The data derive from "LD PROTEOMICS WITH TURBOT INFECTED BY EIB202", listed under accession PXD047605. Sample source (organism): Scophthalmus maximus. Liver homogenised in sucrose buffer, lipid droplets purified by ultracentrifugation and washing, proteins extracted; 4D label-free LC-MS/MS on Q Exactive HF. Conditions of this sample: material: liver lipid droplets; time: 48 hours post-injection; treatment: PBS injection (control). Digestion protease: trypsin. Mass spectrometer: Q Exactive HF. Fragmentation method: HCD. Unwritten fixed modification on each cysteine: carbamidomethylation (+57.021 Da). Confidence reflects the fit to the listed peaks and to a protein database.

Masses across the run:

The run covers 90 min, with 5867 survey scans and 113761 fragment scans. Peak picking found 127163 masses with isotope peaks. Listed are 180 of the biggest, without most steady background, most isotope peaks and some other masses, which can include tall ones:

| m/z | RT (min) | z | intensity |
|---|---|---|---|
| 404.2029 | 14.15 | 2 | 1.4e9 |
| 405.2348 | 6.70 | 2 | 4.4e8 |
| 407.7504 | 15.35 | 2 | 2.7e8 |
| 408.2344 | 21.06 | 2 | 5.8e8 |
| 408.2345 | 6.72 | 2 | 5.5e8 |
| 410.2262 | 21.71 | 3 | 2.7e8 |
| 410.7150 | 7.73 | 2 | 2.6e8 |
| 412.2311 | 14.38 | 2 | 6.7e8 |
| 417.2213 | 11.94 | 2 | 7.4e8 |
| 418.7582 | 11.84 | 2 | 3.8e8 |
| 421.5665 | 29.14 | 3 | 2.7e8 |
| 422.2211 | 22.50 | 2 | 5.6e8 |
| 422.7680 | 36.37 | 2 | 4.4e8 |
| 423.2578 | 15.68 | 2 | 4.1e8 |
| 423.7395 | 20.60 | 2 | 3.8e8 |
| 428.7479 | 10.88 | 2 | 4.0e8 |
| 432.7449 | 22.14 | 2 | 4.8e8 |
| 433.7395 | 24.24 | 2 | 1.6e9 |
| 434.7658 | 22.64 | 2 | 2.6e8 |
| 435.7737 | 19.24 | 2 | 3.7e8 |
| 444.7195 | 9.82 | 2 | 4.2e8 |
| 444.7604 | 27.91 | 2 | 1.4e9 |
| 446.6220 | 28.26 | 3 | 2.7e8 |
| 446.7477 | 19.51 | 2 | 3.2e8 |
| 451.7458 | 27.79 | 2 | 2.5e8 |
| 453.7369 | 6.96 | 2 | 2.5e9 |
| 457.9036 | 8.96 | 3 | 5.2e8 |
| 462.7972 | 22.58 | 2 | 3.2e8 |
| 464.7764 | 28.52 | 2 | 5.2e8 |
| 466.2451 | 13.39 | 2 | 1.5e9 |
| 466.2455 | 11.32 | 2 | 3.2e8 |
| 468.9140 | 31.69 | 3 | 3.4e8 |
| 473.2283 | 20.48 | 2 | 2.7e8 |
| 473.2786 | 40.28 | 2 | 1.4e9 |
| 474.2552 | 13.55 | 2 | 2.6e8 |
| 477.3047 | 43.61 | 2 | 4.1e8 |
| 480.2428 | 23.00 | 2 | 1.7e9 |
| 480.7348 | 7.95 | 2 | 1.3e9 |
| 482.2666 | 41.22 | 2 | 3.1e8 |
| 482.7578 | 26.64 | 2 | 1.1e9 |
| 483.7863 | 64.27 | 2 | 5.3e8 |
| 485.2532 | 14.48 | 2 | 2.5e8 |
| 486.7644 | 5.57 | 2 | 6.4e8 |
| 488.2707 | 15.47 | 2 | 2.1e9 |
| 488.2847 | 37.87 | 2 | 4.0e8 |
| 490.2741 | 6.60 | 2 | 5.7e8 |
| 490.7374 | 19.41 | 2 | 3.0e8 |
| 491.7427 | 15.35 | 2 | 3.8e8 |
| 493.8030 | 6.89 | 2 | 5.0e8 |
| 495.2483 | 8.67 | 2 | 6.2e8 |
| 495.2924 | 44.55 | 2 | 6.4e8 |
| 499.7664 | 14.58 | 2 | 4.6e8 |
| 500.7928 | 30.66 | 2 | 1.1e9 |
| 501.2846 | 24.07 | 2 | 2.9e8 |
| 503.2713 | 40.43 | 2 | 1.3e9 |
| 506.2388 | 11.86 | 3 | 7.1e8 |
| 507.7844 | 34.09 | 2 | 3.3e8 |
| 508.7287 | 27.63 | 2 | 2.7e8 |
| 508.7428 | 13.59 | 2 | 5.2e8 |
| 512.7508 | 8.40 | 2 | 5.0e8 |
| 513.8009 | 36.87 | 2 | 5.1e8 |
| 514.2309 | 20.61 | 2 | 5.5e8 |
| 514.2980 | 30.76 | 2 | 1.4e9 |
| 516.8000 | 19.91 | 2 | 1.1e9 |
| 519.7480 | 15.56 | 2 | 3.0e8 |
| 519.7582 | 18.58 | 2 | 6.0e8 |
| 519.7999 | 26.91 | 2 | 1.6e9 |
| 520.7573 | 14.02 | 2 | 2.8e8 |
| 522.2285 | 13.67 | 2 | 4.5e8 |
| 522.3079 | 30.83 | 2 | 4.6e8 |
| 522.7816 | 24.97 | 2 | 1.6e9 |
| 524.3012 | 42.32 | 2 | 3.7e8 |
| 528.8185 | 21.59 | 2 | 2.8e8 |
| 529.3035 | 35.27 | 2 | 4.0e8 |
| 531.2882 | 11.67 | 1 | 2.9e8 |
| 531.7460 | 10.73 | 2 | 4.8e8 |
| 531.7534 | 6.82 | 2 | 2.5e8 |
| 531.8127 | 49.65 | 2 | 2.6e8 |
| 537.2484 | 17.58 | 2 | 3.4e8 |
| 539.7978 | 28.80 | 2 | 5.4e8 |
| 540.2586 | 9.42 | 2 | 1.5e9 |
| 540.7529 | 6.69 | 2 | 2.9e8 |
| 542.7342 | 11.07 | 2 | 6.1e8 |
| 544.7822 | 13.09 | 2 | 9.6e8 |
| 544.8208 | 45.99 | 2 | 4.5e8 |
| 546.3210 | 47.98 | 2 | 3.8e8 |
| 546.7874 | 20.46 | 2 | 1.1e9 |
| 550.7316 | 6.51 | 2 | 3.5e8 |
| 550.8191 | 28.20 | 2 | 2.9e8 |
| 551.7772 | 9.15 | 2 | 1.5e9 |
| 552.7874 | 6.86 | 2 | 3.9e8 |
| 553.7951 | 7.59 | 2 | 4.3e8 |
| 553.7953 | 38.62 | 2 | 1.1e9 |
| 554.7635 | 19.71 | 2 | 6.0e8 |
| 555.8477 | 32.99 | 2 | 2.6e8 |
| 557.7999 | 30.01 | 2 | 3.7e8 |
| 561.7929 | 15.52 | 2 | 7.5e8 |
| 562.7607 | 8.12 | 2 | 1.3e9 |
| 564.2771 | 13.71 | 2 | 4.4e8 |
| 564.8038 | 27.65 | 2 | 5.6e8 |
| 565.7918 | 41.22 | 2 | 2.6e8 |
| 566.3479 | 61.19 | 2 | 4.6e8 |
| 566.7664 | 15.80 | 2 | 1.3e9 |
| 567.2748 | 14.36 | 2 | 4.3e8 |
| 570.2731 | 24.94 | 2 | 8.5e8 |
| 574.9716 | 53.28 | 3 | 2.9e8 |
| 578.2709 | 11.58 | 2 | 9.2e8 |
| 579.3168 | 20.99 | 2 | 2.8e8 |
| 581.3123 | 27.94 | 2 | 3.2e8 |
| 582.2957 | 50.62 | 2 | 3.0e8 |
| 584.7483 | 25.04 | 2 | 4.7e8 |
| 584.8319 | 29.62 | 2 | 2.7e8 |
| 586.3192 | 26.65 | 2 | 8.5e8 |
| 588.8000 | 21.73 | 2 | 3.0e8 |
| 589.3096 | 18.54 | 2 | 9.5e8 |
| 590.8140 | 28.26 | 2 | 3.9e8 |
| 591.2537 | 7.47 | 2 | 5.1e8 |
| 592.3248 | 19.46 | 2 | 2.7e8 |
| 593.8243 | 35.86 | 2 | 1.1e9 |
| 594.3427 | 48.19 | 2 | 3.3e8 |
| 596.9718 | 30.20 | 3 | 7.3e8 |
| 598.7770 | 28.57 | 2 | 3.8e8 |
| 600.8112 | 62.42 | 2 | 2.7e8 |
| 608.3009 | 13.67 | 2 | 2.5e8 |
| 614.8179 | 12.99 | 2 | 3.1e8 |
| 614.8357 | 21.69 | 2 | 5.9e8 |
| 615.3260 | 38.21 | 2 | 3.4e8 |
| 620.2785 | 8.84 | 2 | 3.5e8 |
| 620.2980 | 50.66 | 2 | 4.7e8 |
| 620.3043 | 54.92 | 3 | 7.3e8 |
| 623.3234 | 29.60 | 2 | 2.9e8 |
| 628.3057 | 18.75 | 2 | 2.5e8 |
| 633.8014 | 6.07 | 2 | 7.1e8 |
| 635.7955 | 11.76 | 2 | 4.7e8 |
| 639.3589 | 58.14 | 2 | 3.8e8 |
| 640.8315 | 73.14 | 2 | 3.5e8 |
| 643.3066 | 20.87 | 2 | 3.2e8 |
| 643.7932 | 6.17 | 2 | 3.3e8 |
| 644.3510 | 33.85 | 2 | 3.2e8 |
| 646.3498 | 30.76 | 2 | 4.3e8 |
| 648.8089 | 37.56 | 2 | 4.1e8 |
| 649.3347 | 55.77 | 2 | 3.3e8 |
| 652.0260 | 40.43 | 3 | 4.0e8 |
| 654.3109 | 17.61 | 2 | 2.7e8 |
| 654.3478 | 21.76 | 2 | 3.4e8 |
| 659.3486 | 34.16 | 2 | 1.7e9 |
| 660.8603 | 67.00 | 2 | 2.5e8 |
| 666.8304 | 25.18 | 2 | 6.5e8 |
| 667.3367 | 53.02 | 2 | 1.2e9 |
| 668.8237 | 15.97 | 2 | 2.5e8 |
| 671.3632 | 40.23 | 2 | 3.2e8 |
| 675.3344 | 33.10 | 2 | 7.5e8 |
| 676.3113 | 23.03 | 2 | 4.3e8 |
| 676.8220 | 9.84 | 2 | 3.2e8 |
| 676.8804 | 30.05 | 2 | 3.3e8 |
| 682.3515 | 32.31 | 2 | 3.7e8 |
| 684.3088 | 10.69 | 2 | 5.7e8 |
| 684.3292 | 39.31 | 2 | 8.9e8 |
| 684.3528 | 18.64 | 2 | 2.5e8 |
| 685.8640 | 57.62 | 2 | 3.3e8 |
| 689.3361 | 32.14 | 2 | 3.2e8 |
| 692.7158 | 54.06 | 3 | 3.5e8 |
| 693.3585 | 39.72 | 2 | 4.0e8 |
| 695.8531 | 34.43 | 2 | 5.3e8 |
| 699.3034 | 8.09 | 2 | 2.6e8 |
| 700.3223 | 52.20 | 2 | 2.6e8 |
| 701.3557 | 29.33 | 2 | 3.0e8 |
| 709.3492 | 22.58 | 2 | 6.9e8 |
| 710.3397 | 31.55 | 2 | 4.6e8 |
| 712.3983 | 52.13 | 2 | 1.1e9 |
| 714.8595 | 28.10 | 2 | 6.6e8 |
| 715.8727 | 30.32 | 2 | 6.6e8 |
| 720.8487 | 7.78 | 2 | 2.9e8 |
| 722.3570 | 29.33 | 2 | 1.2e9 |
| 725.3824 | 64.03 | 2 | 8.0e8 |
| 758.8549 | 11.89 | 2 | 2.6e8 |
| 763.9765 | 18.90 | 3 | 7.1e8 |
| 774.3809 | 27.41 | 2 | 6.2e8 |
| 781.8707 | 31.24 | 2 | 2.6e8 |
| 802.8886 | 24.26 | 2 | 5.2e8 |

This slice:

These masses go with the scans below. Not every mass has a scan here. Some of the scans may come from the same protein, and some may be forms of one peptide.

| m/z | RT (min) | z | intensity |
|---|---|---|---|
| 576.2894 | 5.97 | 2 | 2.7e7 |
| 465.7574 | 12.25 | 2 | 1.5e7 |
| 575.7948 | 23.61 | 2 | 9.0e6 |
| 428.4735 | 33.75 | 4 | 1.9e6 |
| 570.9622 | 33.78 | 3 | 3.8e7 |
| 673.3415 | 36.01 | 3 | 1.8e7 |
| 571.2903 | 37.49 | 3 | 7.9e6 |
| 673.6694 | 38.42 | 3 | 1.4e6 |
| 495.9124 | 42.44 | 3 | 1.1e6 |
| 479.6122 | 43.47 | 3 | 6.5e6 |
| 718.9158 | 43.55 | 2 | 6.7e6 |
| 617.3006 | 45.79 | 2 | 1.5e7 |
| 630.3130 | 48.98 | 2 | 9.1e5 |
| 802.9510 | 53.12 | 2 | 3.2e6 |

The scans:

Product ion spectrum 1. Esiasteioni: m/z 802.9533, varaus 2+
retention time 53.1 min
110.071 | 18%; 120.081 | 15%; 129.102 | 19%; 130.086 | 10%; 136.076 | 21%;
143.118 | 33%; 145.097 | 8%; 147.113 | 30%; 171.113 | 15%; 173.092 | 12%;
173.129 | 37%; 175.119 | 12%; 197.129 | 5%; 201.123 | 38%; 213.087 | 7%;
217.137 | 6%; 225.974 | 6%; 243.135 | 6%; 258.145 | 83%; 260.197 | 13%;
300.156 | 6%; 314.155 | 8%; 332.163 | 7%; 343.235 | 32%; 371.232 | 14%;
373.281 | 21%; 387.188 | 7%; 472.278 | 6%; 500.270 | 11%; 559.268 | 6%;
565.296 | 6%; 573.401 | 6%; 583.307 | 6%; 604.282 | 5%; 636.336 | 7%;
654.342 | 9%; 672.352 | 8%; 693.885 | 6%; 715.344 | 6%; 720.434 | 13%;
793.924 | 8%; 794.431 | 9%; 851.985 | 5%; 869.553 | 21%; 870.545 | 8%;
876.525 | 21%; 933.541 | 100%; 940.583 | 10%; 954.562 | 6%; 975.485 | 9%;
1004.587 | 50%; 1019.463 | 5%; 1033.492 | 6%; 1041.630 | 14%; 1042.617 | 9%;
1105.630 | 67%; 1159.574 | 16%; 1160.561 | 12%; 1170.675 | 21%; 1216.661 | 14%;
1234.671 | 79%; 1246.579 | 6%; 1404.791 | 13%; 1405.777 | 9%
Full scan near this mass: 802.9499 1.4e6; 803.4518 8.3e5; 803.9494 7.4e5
Sequence: SLGIETAGGVM(ox)TVLIK, high
From: Uncharacterized protein (F2P81_009235, A0A6A4T6K6)
Peak annotations:
y1-H2O: 129.102
y1-NH3: 130.086
internal-LG-CO: 143.118
internal-TA-CO: 145.097
y1: 147.113
internal-LG: 171.113
internal-TA: 173.092
a2: 173.129
b2: 201.123
internal-IE: 243.135
b3: 258.145
y2: 260.197
internal-GIE: 300.156
a4: 343.235
b4: 371.232
y3: 373.281
a5: 472.278
b5: 500.270
y5: 573.401
b6-H2O: 583.307
b7-H2O: 654.342
b7: 672.352
y14-H2O 2+: 693.885
y6: 720.434
precursor-NH3 2+: 794.431
y8: 876.525
y9: 933.541
y10-CH4SO: 940.583
y10: 1004.587
y11-CH4SO: 1041.630
y11: 1105.630
y12-CH4SO: 1170.675
y12-H2O: 1216.661
y12: 1234.671
y14: 1404.791

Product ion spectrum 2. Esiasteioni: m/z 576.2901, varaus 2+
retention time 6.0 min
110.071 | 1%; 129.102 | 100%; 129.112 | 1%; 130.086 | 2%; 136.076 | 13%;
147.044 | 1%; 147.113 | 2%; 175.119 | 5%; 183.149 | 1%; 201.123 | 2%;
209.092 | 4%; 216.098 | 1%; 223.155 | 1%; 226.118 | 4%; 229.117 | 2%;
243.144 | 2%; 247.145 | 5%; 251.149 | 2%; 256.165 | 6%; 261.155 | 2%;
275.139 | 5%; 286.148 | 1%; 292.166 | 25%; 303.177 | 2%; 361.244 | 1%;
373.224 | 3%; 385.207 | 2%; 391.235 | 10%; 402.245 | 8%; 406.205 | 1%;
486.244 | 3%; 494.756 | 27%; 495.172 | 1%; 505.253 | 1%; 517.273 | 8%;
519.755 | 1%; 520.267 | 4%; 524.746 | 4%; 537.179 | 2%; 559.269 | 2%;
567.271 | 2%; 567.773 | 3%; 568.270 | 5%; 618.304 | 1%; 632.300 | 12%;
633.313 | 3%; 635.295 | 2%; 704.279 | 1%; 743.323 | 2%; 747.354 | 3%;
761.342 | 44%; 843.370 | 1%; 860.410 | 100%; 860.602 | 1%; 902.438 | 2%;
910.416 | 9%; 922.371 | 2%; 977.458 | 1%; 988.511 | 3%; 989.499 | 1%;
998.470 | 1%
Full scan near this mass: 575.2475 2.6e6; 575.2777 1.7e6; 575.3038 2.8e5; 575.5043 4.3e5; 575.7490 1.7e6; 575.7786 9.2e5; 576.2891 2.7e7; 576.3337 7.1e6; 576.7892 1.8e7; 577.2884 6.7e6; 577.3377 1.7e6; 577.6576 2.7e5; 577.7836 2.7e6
Sequence: YKVEDDVQR, high
From: Uncharacterized protein (F2P81_009235, A0A6A4T6K6)
Peak annotations:
R immonium: 129.112
Y immonium: 136.076
y1: 175.119
internal-VE-CO: 201.123
internal-VE: 229.117
b2-NH3: 275.139
y2-NH3: 286.148
b2: 292.166
y2: 303.177
b3-H2O: 373.224
b3: 391.235
y3: 402.245
y8-NH3 2+: 486.244
y8 2+: 494.756
y4: 517.273
precursor-NH3 2+: 567.773
y5: 632.300
y6: 761.342
y7: 860.410
b8: 977.458
y8: 988.511

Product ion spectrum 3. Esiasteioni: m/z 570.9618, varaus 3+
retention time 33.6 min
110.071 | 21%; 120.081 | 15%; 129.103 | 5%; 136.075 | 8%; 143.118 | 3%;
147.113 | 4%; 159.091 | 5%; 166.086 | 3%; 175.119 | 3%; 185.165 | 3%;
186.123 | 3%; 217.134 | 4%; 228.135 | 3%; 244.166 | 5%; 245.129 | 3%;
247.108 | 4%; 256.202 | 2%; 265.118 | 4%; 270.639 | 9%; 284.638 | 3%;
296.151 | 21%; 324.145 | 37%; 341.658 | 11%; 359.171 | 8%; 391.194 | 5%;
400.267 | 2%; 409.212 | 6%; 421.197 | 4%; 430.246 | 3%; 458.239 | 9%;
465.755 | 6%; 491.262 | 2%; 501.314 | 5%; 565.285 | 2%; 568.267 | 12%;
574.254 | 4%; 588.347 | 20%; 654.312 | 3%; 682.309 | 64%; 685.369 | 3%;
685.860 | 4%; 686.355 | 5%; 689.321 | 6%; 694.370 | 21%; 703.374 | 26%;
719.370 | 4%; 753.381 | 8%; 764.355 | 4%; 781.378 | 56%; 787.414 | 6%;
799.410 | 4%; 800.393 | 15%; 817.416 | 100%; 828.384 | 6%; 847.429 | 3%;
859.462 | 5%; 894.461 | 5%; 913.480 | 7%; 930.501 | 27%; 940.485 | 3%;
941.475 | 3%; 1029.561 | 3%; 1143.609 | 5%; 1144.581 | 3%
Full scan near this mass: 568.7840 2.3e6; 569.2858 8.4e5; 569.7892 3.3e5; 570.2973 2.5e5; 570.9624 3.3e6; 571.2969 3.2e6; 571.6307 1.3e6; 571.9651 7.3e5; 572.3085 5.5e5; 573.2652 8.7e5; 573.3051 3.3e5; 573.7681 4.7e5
Sequence: HWPFNVINDSTRPK, high
From: Uncharacterized protein (F2P81_009235, A0A6A4T6K6)
Peak annotations:
H immonium: 110.071
F immonium: 120.081
y1-H2O: 129.103
y1: 147.113
W immonium: 159.091
internal-PF-CO: 217.134
internal-IN: 228.135
y2: 244.166
internal-PF: 245.129
b4 2+: 284.638
a2: 296.151
b2: 324.145
b5 2+: 341.658
internal-PFN: 359.171
b6 2+: 391.194
y3: 400.267
y7 2+: 409.212
b3: 421.197
internal-PFNV: 458.239
y8 2+: 465.755
y4: 501.314
precursor-NH3 3+: 565.285
b4: 568.267
y5: 588.347
a5: 654.312
b5: 682.309
y6-H2O: 685.369
y12-NH3 2+: 685.860
y12-NH3 2+ M+1: 686.355
y12 2+: 694.370
y6: 703.374
a6: 753.381
b6-NH3: 764.355
b6: 781.378
y13 2+: 787.414
y7-H2O: 799.410
y7-NH3: 800.393
y7: 817.416
b7: 894.461
y8-NH3: 913.480
y8: 930.501
y9: 1029.561
y10: 1143.609

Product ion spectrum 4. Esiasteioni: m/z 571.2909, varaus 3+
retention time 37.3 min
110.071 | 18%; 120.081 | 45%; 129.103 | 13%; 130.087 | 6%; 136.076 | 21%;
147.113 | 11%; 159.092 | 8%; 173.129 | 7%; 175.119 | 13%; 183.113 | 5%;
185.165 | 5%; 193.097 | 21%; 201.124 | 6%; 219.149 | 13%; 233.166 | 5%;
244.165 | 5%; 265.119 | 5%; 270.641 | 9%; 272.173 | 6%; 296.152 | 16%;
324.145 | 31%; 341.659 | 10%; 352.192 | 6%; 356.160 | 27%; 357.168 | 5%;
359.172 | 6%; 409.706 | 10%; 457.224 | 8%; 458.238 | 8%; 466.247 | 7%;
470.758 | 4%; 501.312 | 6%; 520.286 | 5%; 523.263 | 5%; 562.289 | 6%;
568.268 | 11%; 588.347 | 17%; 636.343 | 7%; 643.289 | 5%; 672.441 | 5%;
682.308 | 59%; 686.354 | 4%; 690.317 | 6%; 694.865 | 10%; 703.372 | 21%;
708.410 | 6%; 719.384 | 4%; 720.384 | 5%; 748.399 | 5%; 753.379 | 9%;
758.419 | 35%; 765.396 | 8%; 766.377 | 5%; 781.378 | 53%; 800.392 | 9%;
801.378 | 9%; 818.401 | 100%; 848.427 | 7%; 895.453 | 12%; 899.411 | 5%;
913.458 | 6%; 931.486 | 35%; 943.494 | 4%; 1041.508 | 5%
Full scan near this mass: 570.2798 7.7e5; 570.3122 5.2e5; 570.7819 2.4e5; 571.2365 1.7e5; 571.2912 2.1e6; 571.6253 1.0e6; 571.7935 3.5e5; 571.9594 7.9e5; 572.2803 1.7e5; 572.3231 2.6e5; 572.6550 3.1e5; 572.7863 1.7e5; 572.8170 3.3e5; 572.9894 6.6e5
Against scan 3, this peptide measures about 0.99 Da heavier. The peaks in common include scan 3's b5, b5 2+, b6, y1, y2, y4, y5 and y6. Moved by the same mass, divided by the ion's charge: scan 3's y7 to 818.401, y7 2+ to 409.706, y8 to 931.486, y8 2+ to 466.247, y12 2+ to 694.865.
Sequence: HWPFNVIN(deam)DSTRPK, high
From: Uncharacterized protein (F2P81_009235, A0A6A4T6K6)
Peak annotations:
H immonium: 110.071
F immonium: 120.081
y1-H2O: 129.103
y1-NH3: 130.087
y1: 147.113
W immonium: 159.092
y2: 244.165
a2: 296.152
b2: 324.145
b5 2+: 341.659
y6 2+: 352.192
internal-PFN: 359.172
y7 2+: 409.706
internal-PFNV: 458.238
y8 2+: 466.247
y4: 501.312
b4: 568.268
y5: 588.347
b5: 682.308
y6-NH3: 686.354
y12 2+: 694.865
y6: 703.372
a6: 753.379
b6: 781.378
y7-H2O: 800.392
y7-NH3: 801.378
y7: 818.401
y8: 931.486

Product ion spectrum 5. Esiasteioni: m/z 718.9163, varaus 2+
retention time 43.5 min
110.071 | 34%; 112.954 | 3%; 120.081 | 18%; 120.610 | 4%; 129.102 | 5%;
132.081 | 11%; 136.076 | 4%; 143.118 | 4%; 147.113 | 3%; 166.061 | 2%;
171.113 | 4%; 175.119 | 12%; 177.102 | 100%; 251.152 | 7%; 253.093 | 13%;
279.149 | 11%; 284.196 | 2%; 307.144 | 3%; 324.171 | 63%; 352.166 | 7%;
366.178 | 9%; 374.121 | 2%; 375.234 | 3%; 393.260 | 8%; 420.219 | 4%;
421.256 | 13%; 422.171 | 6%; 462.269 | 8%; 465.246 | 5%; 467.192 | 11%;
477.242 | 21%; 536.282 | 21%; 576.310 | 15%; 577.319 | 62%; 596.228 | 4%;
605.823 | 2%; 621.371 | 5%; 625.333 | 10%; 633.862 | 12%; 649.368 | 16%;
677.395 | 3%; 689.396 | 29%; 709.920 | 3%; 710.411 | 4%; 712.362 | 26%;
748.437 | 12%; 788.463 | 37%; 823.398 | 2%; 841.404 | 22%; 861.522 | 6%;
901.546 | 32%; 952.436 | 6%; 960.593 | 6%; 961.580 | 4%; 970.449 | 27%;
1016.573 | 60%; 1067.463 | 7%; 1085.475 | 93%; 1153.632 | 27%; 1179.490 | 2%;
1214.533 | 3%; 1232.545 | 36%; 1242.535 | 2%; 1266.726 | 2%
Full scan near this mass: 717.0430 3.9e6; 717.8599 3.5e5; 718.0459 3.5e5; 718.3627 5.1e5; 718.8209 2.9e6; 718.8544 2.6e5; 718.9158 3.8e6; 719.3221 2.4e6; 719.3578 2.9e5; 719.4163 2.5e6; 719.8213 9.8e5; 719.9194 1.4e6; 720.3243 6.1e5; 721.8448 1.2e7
Sequence: GLIHDIVLVGGSTR, high
From: Uncharacterized protein (F2P81_009235, A0A6A4T6K6)
Peak annotations:
H immonium: 110.071
a2: 143.118
b2: 171.113
y1: 175.119
internal-IH: 251.152
internal-HD: 253.093
b3: 284.196
internal-IHD: 366.178
a4: 393.260
y4: 420.219
b4: 421.256
internal-HDIV: 465.246
y5: 477.242
b5: 536.282
y6: 576.310
y11 2+: 577.319
a6: 621.371
y12 2+: 633.862
b6: 649.368
y7: 689.396
b7: 748.437
y8: 788.463
b8: 861.522
y9: 901.546
b9: 960.593
y10: 1016.573
y11: 1153.632
y12: 1266.726

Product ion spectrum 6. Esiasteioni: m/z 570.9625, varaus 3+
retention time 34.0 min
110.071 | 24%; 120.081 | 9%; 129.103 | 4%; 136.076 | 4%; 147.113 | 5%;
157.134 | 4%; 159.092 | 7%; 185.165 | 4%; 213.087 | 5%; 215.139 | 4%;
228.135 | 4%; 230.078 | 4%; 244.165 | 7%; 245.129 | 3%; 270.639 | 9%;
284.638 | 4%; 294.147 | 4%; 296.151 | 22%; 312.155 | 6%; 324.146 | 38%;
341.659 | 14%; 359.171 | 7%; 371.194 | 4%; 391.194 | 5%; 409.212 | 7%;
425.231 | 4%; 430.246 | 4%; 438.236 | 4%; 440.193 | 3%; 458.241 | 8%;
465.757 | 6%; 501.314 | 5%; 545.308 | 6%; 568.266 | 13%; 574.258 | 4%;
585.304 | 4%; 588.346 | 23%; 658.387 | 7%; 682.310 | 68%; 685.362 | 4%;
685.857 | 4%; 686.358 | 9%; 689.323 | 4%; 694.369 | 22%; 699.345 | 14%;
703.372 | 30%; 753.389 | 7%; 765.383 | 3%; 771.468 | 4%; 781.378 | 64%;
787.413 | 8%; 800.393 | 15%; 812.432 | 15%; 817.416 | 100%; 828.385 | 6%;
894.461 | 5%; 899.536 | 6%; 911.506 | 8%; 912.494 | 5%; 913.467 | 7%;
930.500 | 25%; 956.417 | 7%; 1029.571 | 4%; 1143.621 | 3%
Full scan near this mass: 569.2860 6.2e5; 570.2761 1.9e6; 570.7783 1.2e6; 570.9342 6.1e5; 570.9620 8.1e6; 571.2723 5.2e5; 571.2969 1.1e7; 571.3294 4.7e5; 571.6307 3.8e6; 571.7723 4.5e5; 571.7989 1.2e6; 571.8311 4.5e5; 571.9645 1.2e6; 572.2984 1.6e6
Same precursor as scan 3 and at about the same time. Recurring here: scan 3's y7, y7 2+, y8, y8 2+, y9, y10, y12 2+ and y13 2+.
Sequence: HWPFNVINDSTRPK, high
From: Uncharacterized protein (F2P81_009235, A0A6A4T6K6)
Peak annotations:
H immonium: 110.071
F immonium: 120.081
y1-H2O: 129.103
y1: 147.113
W immonium: 159.092
internal-IN: 228.135
internal-ND: 230.078
y2: 244.165
internal-PF: 245.129
b4 2+: 284.638
a2: 296.151
b2: 324.146
b5 2+: 341.659
internal-PFN: 359.171
b6 2+: 391.194
y7 2+: 409.212
internal-PFNV: 458.241
y8 2+: 465.757
y4: 501.314
b4: 568.266
y5: 588.346
b5: 682.310
y6-H2O: 685.362
y12-NH3 2+: 685.857
y12 2+: 694.369
y6: 703.372
b6: 781.378
y13 2+: 787.413
y7-NH3: 800.393
y7: 817.416
b7: 894.461
y8-H2O: 912.494
y8-NH3: 913.467
y8: 930.500
y9: 1029.571
y10: 1143.621

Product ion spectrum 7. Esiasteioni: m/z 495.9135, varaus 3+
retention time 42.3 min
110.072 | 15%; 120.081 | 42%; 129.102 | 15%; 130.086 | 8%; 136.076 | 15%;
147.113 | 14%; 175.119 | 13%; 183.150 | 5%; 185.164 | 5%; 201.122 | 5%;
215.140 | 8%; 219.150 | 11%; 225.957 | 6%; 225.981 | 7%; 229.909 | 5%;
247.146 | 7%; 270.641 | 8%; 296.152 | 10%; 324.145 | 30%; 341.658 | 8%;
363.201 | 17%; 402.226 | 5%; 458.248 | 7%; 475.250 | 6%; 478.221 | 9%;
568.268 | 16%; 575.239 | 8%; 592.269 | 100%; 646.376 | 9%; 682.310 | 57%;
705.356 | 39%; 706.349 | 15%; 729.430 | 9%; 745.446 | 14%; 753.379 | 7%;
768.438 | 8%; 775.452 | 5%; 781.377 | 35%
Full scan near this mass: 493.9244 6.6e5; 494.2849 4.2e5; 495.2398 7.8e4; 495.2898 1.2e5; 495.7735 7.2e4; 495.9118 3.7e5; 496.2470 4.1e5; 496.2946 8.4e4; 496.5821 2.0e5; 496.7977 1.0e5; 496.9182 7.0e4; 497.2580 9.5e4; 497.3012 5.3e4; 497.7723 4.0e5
Against scan 3, this peptide measures about 225.14 Da lighter. The peaks in common include scan 3's b2, b4, b5, b5 2+ and b6. Shifted by that mass: that scan's y3 to 175.119 (y1 here), y5 to 363.201 (y3 here), y6 to 478.221 (y4 here), y7 to 592.269 (y5 here), y8 to 705.356 (y6 here).
Sequence: HWPFNVINDSTR, high
From: Uncharacterized protein (F2P81_009235, A0A6A4T6K6)
Peak annotations:
H immonium: 110.072
F immonium: 120.081
y1: 175.119
a2: 296.152
b2: 324.145
b5 2+: 341.658
y3: 363.201
y4: 478.221
b4: 568.268
y5-NH3: 575.239
y5: 592.269
b5: 682.310
y6: 705.356
a6: 753.379
b6: 781.377

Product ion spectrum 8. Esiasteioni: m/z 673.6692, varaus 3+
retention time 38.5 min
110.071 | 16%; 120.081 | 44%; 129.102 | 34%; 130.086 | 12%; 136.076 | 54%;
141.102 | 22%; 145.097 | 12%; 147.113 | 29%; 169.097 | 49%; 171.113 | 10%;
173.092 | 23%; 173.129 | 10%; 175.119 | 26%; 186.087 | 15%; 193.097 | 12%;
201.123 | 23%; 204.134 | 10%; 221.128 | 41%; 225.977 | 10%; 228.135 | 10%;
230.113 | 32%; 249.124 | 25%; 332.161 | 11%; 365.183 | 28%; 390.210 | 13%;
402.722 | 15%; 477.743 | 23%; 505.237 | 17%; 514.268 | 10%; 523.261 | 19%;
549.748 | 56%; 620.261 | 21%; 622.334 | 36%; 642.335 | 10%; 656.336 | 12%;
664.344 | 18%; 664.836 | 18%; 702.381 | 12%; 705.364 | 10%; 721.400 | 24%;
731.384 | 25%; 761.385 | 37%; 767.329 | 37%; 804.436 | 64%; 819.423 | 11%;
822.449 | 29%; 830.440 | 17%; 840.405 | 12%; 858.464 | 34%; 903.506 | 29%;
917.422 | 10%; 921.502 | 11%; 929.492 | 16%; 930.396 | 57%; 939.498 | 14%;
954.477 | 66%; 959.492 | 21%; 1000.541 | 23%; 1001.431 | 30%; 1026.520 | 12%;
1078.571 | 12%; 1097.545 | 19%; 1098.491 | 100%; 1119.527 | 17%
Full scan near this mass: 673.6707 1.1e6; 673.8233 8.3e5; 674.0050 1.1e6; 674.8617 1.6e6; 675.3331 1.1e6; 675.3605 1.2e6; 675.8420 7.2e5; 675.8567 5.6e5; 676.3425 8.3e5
Sequence: TVHNAVVTVPAYFN(deam)DSQR, high
From: Uncharacterized protein (F2P81_009235, A0A6A4T6K6)
Peak annotations:
H immonium: 110.071
F immonium: 120.081
Y immonium: 136.076
internal-PA-CO: 141.102
internal-PA: 169.097
internal-AV: 171.113
a2: 173.129
y1: 175.119
internal-NA: 186.087
b2: 201.123
internal-PAY: 332.161
y3: 390.210
b8-H2O 2+: 402.722
y4: 505.237
b5: 523.261
y9 2+: 549.748
y5: 620.261
b6: 622.334
b7: 721.400
y6: 767.329
b8-H2O: 804.436
b8: 822.449
b9-H2O: 903.506
b9: 921.502
y7: 930.396
y17 2+: 959.492
y8: 1001.431
y9: 1098.491

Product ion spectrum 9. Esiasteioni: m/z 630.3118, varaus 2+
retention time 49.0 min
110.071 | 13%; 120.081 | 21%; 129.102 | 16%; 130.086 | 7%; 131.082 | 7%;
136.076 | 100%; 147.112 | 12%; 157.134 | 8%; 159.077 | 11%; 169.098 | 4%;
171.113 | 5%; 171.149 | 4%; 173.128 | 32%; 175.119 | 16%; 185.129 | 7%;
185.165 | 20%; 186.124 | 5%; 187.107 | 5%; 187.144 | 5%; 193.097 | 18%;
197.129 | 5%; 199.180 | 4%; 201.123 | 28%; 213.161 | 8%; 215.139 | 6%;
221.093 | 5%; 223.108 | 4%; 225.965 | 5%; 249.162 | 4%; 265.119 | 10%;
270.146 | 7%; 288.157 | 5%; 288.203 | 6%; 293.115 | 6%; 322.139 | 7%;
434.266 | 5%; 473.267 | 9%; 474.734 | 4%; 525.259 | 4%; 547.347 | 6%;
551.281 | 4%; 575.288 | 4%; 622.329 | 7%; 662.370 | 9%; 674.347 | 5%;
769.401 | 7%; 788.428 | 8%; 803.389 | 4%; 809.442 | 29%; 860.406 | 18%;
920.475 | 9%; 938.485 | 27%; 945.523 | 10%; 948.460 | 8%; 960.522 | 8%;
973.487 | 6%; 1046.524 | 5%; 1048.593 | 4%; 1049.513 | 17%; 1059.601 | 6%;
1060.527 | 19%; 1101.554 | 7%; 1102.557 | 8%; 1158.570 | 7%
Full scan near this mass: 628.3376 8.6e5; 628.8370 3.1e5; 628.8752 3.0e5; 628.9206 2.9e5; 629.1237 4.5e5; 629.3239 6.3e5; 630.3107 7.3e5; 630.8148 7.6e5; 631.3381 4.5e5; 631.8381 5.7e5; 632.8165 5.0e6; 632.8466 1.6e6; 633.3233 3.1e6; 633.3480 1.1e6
Sequence: TGYEFDLSSLK, high
From: Putative cation-independent mannose-6-phosphate receptor (SMAX5B_000032, A0A2U9CUV6)
Peak annotations:
F immonium: 120.081
y1-H2O: 129.102
y1-NH3: 130.086
a2: 131.082
Y immonium: 136.076
y1: 147.112
b2: 159.077
internal-LSS-H2O: 270.146
internal-LSS: 288.157
b3: 322.139
y4: 434.266
y5: 547.347
y9 2+: 551.281
y6: 662.370
y7: 809.442
y8-H2O: 920.475
y8: 938.485
y9: 1101.554
y9 M+1: 1102.557
y10: 1158.570

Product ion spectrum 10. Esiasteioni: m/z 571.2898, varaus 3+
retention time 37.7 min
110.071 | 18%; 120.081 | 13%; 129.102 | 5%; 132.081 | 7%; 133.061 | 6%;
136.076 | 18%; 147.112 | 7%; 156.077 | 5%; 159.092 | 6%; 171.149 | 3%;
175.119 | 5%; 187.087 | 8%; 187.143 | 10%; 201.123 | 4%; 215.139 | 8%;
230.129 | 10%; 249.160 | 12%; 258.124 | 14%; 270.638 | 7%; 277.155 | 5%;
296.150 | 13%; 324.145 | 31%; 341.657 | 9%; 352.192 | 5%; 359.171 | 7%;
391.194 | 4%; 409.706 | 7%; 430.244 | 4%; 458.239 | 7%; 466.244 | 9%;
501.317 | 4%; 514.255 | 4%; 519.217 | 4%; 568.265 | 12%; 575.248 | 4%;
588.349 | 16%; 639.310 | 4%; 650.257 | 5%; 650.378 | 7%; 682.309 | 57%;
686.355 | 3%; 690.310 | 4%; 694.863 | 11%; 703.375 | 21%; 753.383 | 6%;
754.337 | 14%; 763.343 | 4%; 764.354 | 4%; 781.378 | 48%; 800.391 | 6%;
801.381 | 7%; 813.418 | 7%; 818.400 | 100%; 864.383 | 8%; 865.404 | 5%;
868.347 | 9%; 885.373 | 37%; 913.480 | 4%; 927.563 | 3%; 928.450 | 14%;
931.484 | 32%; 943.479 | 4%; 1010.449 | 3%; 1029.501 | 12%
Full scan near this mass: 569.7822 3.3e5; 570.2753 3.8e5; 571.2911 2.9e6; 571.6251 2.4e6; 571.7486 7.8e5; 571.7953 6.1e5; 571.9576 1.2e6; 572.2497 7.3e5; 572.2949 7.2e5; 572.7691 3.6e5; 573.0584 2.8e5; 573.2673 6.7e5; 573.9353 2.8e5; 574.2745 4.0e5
Same precursor as scan 4 and at about the same time. Recurring here: that scan's y5, y6, y6 2+, y7, y7 2+, y8, y8 2+ and y12 2+.
Sequence: HWPFNVIN(deam)DSTRPK, high
From: Uncharacterized protein (F2P81_009235, A0A6A4T6K6)
Peak annotations:
H immonium: 110.071
F immonium: 120.081
y1-H2O: 129.102
y1: 147.112
W immonium: 159.092
a2: 296.150
b2: 324.145
b5 2+: 341.657
y6 2+: 352.192
internal-PFN: 359.171
b6 2+: 391.194
y7 2+: 409.706
internal-PFNV: 458.239
y8 2+: 466.244
y4: 501.317
b4: 568.265
y5: 588.349
b5: 682.309
y6-NH3: 686.355
y12 2+: 694.863
y6: 703.375
a6: 753.383
b6-NH3: 764.354
b6: 781.378
y7-H2O: 800.391
y7-NH3: 801.381
y7: 818.400
y8-H2O: 913.480
y8: 931.484

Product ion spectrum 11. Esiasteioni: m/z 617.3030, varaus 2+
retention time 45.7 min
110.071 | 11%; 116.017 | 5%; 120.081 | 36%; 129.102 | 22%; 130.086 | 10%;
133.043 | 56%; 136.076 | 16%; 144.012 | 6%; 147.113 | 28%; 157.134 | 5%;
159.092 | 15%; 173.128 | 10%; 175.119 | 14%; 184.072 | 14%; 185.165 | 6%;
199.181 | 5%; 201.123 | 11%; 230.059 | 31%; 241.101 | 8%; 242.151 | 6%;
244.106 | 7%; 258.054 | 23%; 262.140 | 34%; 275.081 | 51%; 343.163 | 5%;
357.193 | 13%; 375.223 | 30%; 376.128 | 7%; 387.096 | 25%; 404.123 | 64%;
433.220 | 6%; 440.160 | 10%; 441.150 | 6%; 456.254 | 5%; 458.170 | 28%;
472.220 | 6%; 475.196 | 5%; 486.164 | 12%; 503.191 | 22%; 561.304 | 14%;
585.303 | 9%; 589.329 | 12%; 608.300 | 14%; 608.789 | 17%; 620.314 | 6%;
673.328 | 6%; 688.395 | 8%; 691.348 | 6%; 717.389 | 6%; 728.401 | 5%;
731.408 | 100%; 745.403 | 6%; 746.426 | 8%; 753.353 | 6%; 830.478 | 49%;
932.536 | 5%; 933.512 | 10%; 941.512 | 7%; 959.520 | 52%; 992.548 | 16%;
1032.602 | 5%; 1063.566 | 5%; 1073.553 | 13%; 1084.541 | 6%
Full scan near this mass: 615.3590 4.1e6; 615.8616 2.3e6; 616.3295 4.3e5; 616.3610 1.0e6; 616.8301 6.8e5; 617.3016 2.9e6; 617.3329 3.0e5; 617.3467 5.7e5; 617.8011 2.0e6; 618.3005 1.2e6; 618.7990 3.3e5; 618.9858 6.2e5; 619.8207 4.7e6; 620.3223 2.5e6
Sequence: CNEVIGWLDK, high
From: Uncharacterized protein (F2P81_009235, A0A6A4T6K6)
Peak annotations:
y1-H2O: 129.102
y1-NH3: 130.086
a1: 133.043
y1: 147.113
W immonium: 159.092
internal-GW: 244.106
b2-NH3: 258.054
y2: 262.140
b2: 275.081
internal-NEV: 343.163
internal-IGW: 357.193
y3: 375.223
a3: 376.128
b3-NH3: 387.096
b3: 404.123
internal-GWLD: 472.220
a4: 475.196
b4-NH3: 486.164
b4: 503.191
y4: 561.304
precursor-H2O 2+: 608.300
precursor-NH3 2+: 608.789
y6: 731.408
y7: 830.478
y8-H2O: 941.512
y8: 959.520
y9: 1073.553

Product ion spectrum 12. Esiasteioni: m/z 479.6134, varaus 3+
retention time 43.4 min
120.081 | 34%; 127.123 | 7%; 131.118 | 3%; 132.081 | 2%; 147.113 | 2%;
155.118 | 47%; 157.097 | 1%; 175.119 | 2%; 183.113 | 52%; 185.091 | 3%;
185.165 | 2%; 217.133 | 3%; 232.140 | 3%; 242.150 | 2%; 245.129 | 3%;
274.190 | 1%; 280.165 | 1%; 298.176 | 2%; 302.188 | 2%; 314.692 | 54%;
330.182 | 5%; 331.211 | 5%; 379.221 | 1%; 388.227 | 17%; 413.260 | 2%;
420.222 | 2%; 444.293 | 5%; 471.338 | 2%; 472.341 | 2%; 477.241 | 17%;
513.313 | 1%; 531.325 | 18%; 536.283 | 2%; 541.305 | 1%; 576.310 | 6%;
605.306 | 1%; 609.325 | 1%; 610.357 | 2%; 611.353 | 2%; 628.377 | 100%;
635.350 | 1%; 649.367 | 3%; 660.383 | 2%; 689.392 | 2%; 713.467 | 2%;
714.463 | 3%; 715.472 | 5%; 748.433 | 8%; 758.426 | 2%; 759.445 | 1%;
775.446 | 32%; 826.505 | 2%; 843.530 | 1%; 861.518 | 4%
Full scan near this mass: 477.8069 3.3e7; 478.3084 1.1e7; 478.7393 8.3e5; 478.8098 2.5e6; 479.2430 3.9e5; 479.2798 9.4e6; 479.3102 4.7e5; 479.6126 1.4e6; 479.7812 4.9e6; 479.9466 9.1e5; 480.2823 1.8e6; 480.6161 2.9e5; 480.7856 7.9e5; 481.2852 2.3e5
The same neutral mass as scan 5, in a different charge state and at about the same time. Shared peaks include that scan's b6, b7, b8, y1, y4, y5, y6 and y7.
Sequence: GLIHDIVLVGGSTR, fairly high
From: Uncharacterized protein (F2P81_009235, A0A6A4T6K6)
Peak annotations:
y1: 175.119
y4: 420.222
y5: 477.241
b5: 536.283
y6: 576.310
b6: 649.367
y7: 689.392
b7: 748.433
b8: 861.518

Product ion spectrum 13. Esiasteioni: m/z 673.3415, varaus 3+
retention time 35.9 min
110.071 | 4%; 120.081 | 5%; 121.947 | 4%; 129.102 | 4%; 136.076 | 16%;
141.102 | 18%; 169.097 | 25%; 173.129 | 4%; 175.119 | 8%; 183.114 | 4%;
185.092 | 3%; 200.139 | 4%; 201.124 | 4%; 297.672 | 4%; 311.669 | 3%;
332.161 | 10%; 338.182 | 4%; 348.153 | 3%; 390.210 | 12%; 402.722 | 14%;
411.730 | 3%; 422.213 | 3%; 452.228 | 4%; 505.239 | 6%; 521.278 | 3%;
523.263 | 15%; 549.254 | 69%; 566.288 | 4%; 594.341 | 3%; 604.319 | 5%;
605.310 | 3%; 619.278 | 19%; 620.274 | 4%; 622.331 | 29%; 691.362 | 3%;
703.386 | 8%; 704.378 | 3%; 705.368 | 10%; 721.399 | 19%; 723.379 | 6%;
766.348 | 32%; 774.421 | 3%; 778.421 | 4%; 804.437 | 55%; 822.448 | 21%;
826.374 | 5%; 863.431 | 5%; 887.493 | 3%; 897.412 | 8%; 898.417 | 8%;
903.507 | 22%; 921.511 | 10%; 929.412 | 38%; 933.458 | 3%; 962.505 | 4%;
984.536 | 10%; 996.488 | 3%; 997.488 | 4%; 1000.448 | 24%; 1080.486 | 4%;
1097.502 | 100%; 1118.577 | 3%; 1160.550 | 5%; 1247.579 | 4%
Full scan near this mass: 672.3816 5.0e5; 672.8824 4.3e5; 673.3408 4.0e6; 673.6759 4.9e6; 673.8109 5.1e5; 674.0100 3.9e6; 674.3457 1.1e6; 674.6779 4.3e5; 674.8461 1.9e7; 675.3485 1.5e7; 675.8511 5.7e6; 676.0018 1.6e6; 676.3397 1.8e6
Relative to scan 8, this peptide measures about 0.98 Da lighter. Recurring here: that scan's b5, b6, b7, b8, b9, y1, y3 and y4. Moved by the same mass: that scan's y5 to 619.278, y6 to 766.348, y7 to 929.412, y8 to 1000.448, y9 to 1097.502.
Sequence: TVHNAVVTVPAYFNDSQR, high
From: Uncharacterized protein (F2P81_009235, A0A6A4T6K6)
Peak annotations:
H immonium: 110.071
F immonium: 120.081
Y immonium: 136.076
internal-PA-CO: 141.102
internal-PA: 169.097
a2: 173.129
y1: 175.119
b2-H2O: 183.114
b2: 201.124
b6 2+: 311.669
internal-PAY: 332.161
b3: 338.182
y3: 390.210
b8-H2O 2+: 402.722
b8 2+: 411.730
internal-VHNA: 422.213
b4: 452.228
y4: 505.239
b5: 523.263
y9 2+: 549.254
b6-H2O: 604.319
b6-NH3: 605.310
y5: 619.278
b6: 622.331
b13-H2O 2+: 691.362
b7-H2O: 703.386
b7-NH3: 704.378
b7: 721.399
y6: 766.348
b8-H2O: 804.437
b8: 822.448
b9-H2O: 903.507
b9: 921.511
y7: 929.412
y8: 1000.448
y9: 1097.502

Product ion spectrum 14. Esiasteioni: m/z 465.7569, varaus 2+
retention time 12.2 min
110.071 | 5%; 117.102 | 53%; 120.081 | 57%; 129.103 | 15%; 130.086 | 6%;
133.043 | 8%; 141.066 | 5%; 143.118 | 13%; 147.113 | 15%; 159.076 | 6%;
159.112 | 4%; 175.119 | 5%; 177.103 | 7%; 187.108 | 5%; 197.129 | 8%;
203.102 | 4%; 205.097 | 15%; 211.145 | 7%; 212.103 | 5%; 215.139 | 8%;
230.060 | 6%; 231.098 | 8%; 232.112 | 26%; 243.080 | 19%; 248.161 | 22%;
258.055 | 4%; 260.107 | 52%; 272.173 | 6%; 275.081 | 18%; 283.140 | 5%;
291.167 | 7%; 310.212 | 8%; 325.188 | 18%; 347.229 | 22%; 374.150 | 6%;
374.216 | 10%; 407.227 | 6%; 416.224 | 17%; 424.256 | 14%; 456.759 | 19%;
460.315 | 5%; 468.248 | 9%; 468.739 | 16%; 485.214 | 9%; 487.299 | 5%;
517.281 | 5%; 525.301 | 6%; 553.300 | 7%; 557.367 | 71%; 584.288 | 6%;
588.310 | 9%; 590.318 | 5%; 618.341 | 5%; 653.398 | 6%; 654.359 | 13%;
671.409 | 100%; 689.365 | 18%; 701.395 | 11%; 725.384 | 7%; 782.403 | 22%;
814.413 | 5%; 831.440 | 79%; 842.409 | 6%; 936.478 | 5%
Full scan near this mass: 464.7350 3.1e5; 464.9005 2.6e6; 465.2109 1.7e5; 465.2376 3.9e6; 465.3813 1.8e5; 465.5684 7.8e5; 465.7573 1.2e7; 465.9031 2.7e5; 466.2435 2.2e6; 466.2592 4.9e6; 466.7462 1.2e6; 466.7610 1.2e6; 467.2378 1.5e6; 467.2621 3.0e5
Sequence: VCNPIVTK, fairly high or VCNPIISK, very low
From: Uncharacterized protein (F2P81_009235, A0A6A4T6K6)
Peak annotations, assuming the first:
y1-H2O: 129.103
y1-NH3: 130.086
C(cam) immonium: 133.043
y1: 147.113
internal-PI: 211.145
internal-NP: 212.103
a2: 232.112
y2: 248.161
b2: 260.107
internal-CN: 275.081
internal-PIV: 310.212
internal-NPI: 325.188
y3: 347.229
b3: 374.150
y7 2+: 416.224
internal-NPIV: 424.256
y4: 460.315
y5: 557.367
b5: 584.288
y6-H2O: 653.398
y6: 671.409
y7-NH3: 814.413
y7: 831.440

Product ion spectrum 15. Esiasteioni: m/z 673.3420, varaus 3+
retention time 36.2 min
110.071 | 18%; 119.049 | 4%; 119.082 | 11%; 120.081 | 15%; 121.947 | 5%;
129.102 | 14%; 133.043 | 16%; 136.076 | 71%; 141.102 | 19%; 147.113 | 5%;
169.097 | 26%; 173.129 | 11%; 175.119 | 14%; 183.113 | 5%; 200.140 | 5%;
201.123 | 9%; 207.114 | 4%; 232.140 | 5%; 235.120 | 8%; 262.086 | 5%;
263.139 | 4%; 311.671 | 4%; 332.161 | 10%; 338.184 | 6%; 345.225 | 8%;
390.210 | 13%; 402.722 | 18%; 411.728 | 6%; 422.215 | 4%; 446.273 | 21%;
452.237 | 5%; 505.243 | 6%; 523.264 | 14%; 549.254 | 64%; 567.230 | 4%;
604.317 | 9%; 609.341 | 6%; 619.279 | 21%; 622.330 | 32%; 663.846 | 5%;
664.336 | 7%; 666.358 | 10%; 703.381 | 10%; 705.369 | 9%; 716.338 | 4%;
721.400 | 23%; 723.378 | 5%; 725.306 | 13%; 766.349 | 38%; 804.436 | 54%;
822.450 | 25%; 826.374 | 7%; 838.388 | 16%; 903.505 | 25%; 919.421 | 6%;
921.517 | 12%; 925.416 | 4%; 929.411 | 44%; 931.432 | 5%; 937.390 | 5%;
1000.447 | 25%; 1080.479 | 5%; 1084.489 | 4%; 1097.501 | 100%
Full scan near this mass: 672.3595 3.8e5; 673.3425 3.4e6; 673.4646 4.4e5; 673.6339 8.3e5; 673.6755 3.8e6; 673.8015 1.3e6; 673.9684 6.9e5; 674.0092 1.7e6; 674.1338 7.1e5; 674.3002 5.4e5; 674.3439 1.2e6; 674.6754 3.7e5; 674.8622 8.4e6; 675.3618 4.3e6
Same precursor as scan 13 and at about the same time. Shared peaks include scan 13's y3, y4, y5, y6, y7, y8, y9 and y9 2+.
Sequence: TVHNAVVTVPAYFNDSQR, high
From: Uncharacterized protein (F2P81_009235, A0A6A4T6K6)
Peak annotations:
H immonium: 110.071
F immonium: 120.081
Y immonium: 136.076
internal-PA-CO: 141.102
internal-PA: 169.097
a2: 173.129
y1: 175.119
b2-H2O: 183.113
b2: 201.123
b6 2+: 311.671
internal-PAY: 332.161
b3: 338.184
y3: 390.210
b8-H2O 2+: 402.722
b8 2+: 411.728
internal-VHNA: 422.215
y4: 505.243
b5: 523.264
y9 2+: 549.254
b6-H2O: 604.317
y5: 619.279
b6: 622.330
b7: 721.400
y6: 766.349
b8-H2O: 804.436
b8: 822.450
b9-H2O: 903.505
b9: 921.517
y7: 929.411
y8: 1000.447
y9-NH3: 1080.479
y9: 1097.501

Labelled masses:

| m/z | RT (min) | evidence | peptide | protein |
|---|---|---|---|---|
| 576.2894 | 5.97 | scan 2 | YKVEDDVQR | Uncharacterized protein (A0A6A4T6K6) |
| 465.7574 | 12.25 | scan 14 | VCNPIVTK | Uncharacterized protein (A0A6A4T6K6) |
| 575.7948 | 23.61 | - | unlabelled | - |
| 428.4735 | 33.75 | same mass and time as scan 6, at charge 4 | HWPFNVINDSTRPK | Uncharacterized protein (A0A6A4T6K6) |
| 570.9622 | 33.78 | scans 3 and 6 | HWPFNVINDSTRPK | Uncharacterized protein (A0A6A4T6K6) |
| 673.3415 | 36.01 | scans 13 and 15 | TVHNAVVTVPAYFNDSQR | Uncharacterized protein (A0A6A4T6K6) |
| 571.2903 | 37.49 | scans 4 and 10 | HWPFNVIN(deam)DSTRPK | Uncharacterized protein (A0A6A4T6K6) |
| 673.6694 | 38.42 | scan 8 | TVHNAVVTVPAYFN(deam)DSQR | Uncharacterized protein (A0A6A4T6K6) |
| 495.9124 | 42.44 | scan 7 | HWPFNVINDSTR | Uncharacterized protein (A0A6A4T6K6) |
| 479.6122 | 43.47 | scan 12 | GLIHDIVLVGGSTR | Uncharacterized protein (A0A6A4T6K6) |
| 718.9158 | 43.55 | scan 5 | GLIHDIVLVGGSTR | Uncharacterized protein (A0A6A4T6K6) |
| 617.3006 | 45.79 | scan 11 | CNEVIGWLDK | Uncharacterized protein (A0A6A4T6K6) |
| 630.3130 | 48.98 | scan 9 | TGYEFDLSSLK | Putative cation-independent mannose-6-phosphate receptor (A0A2U9CUV6) |
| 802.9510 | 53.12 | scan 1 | SLGIETAGGVM(ox)TVLIK | Uncharacterized protein (A0A6A4T6K6) |

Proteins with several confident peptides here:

- Scans 1, 2, 3, 4, 5, 6, 7, 8, 10, 11, 12, 13, 14 and 15: 8 peptides of Uncharacterized protein (F2P81_009235, A0A6A4T6K6). These scans cover residues 89-102, 138-155, 329-342, 400-415, 525-533, 574-583 and 602-609 of its 681 residues.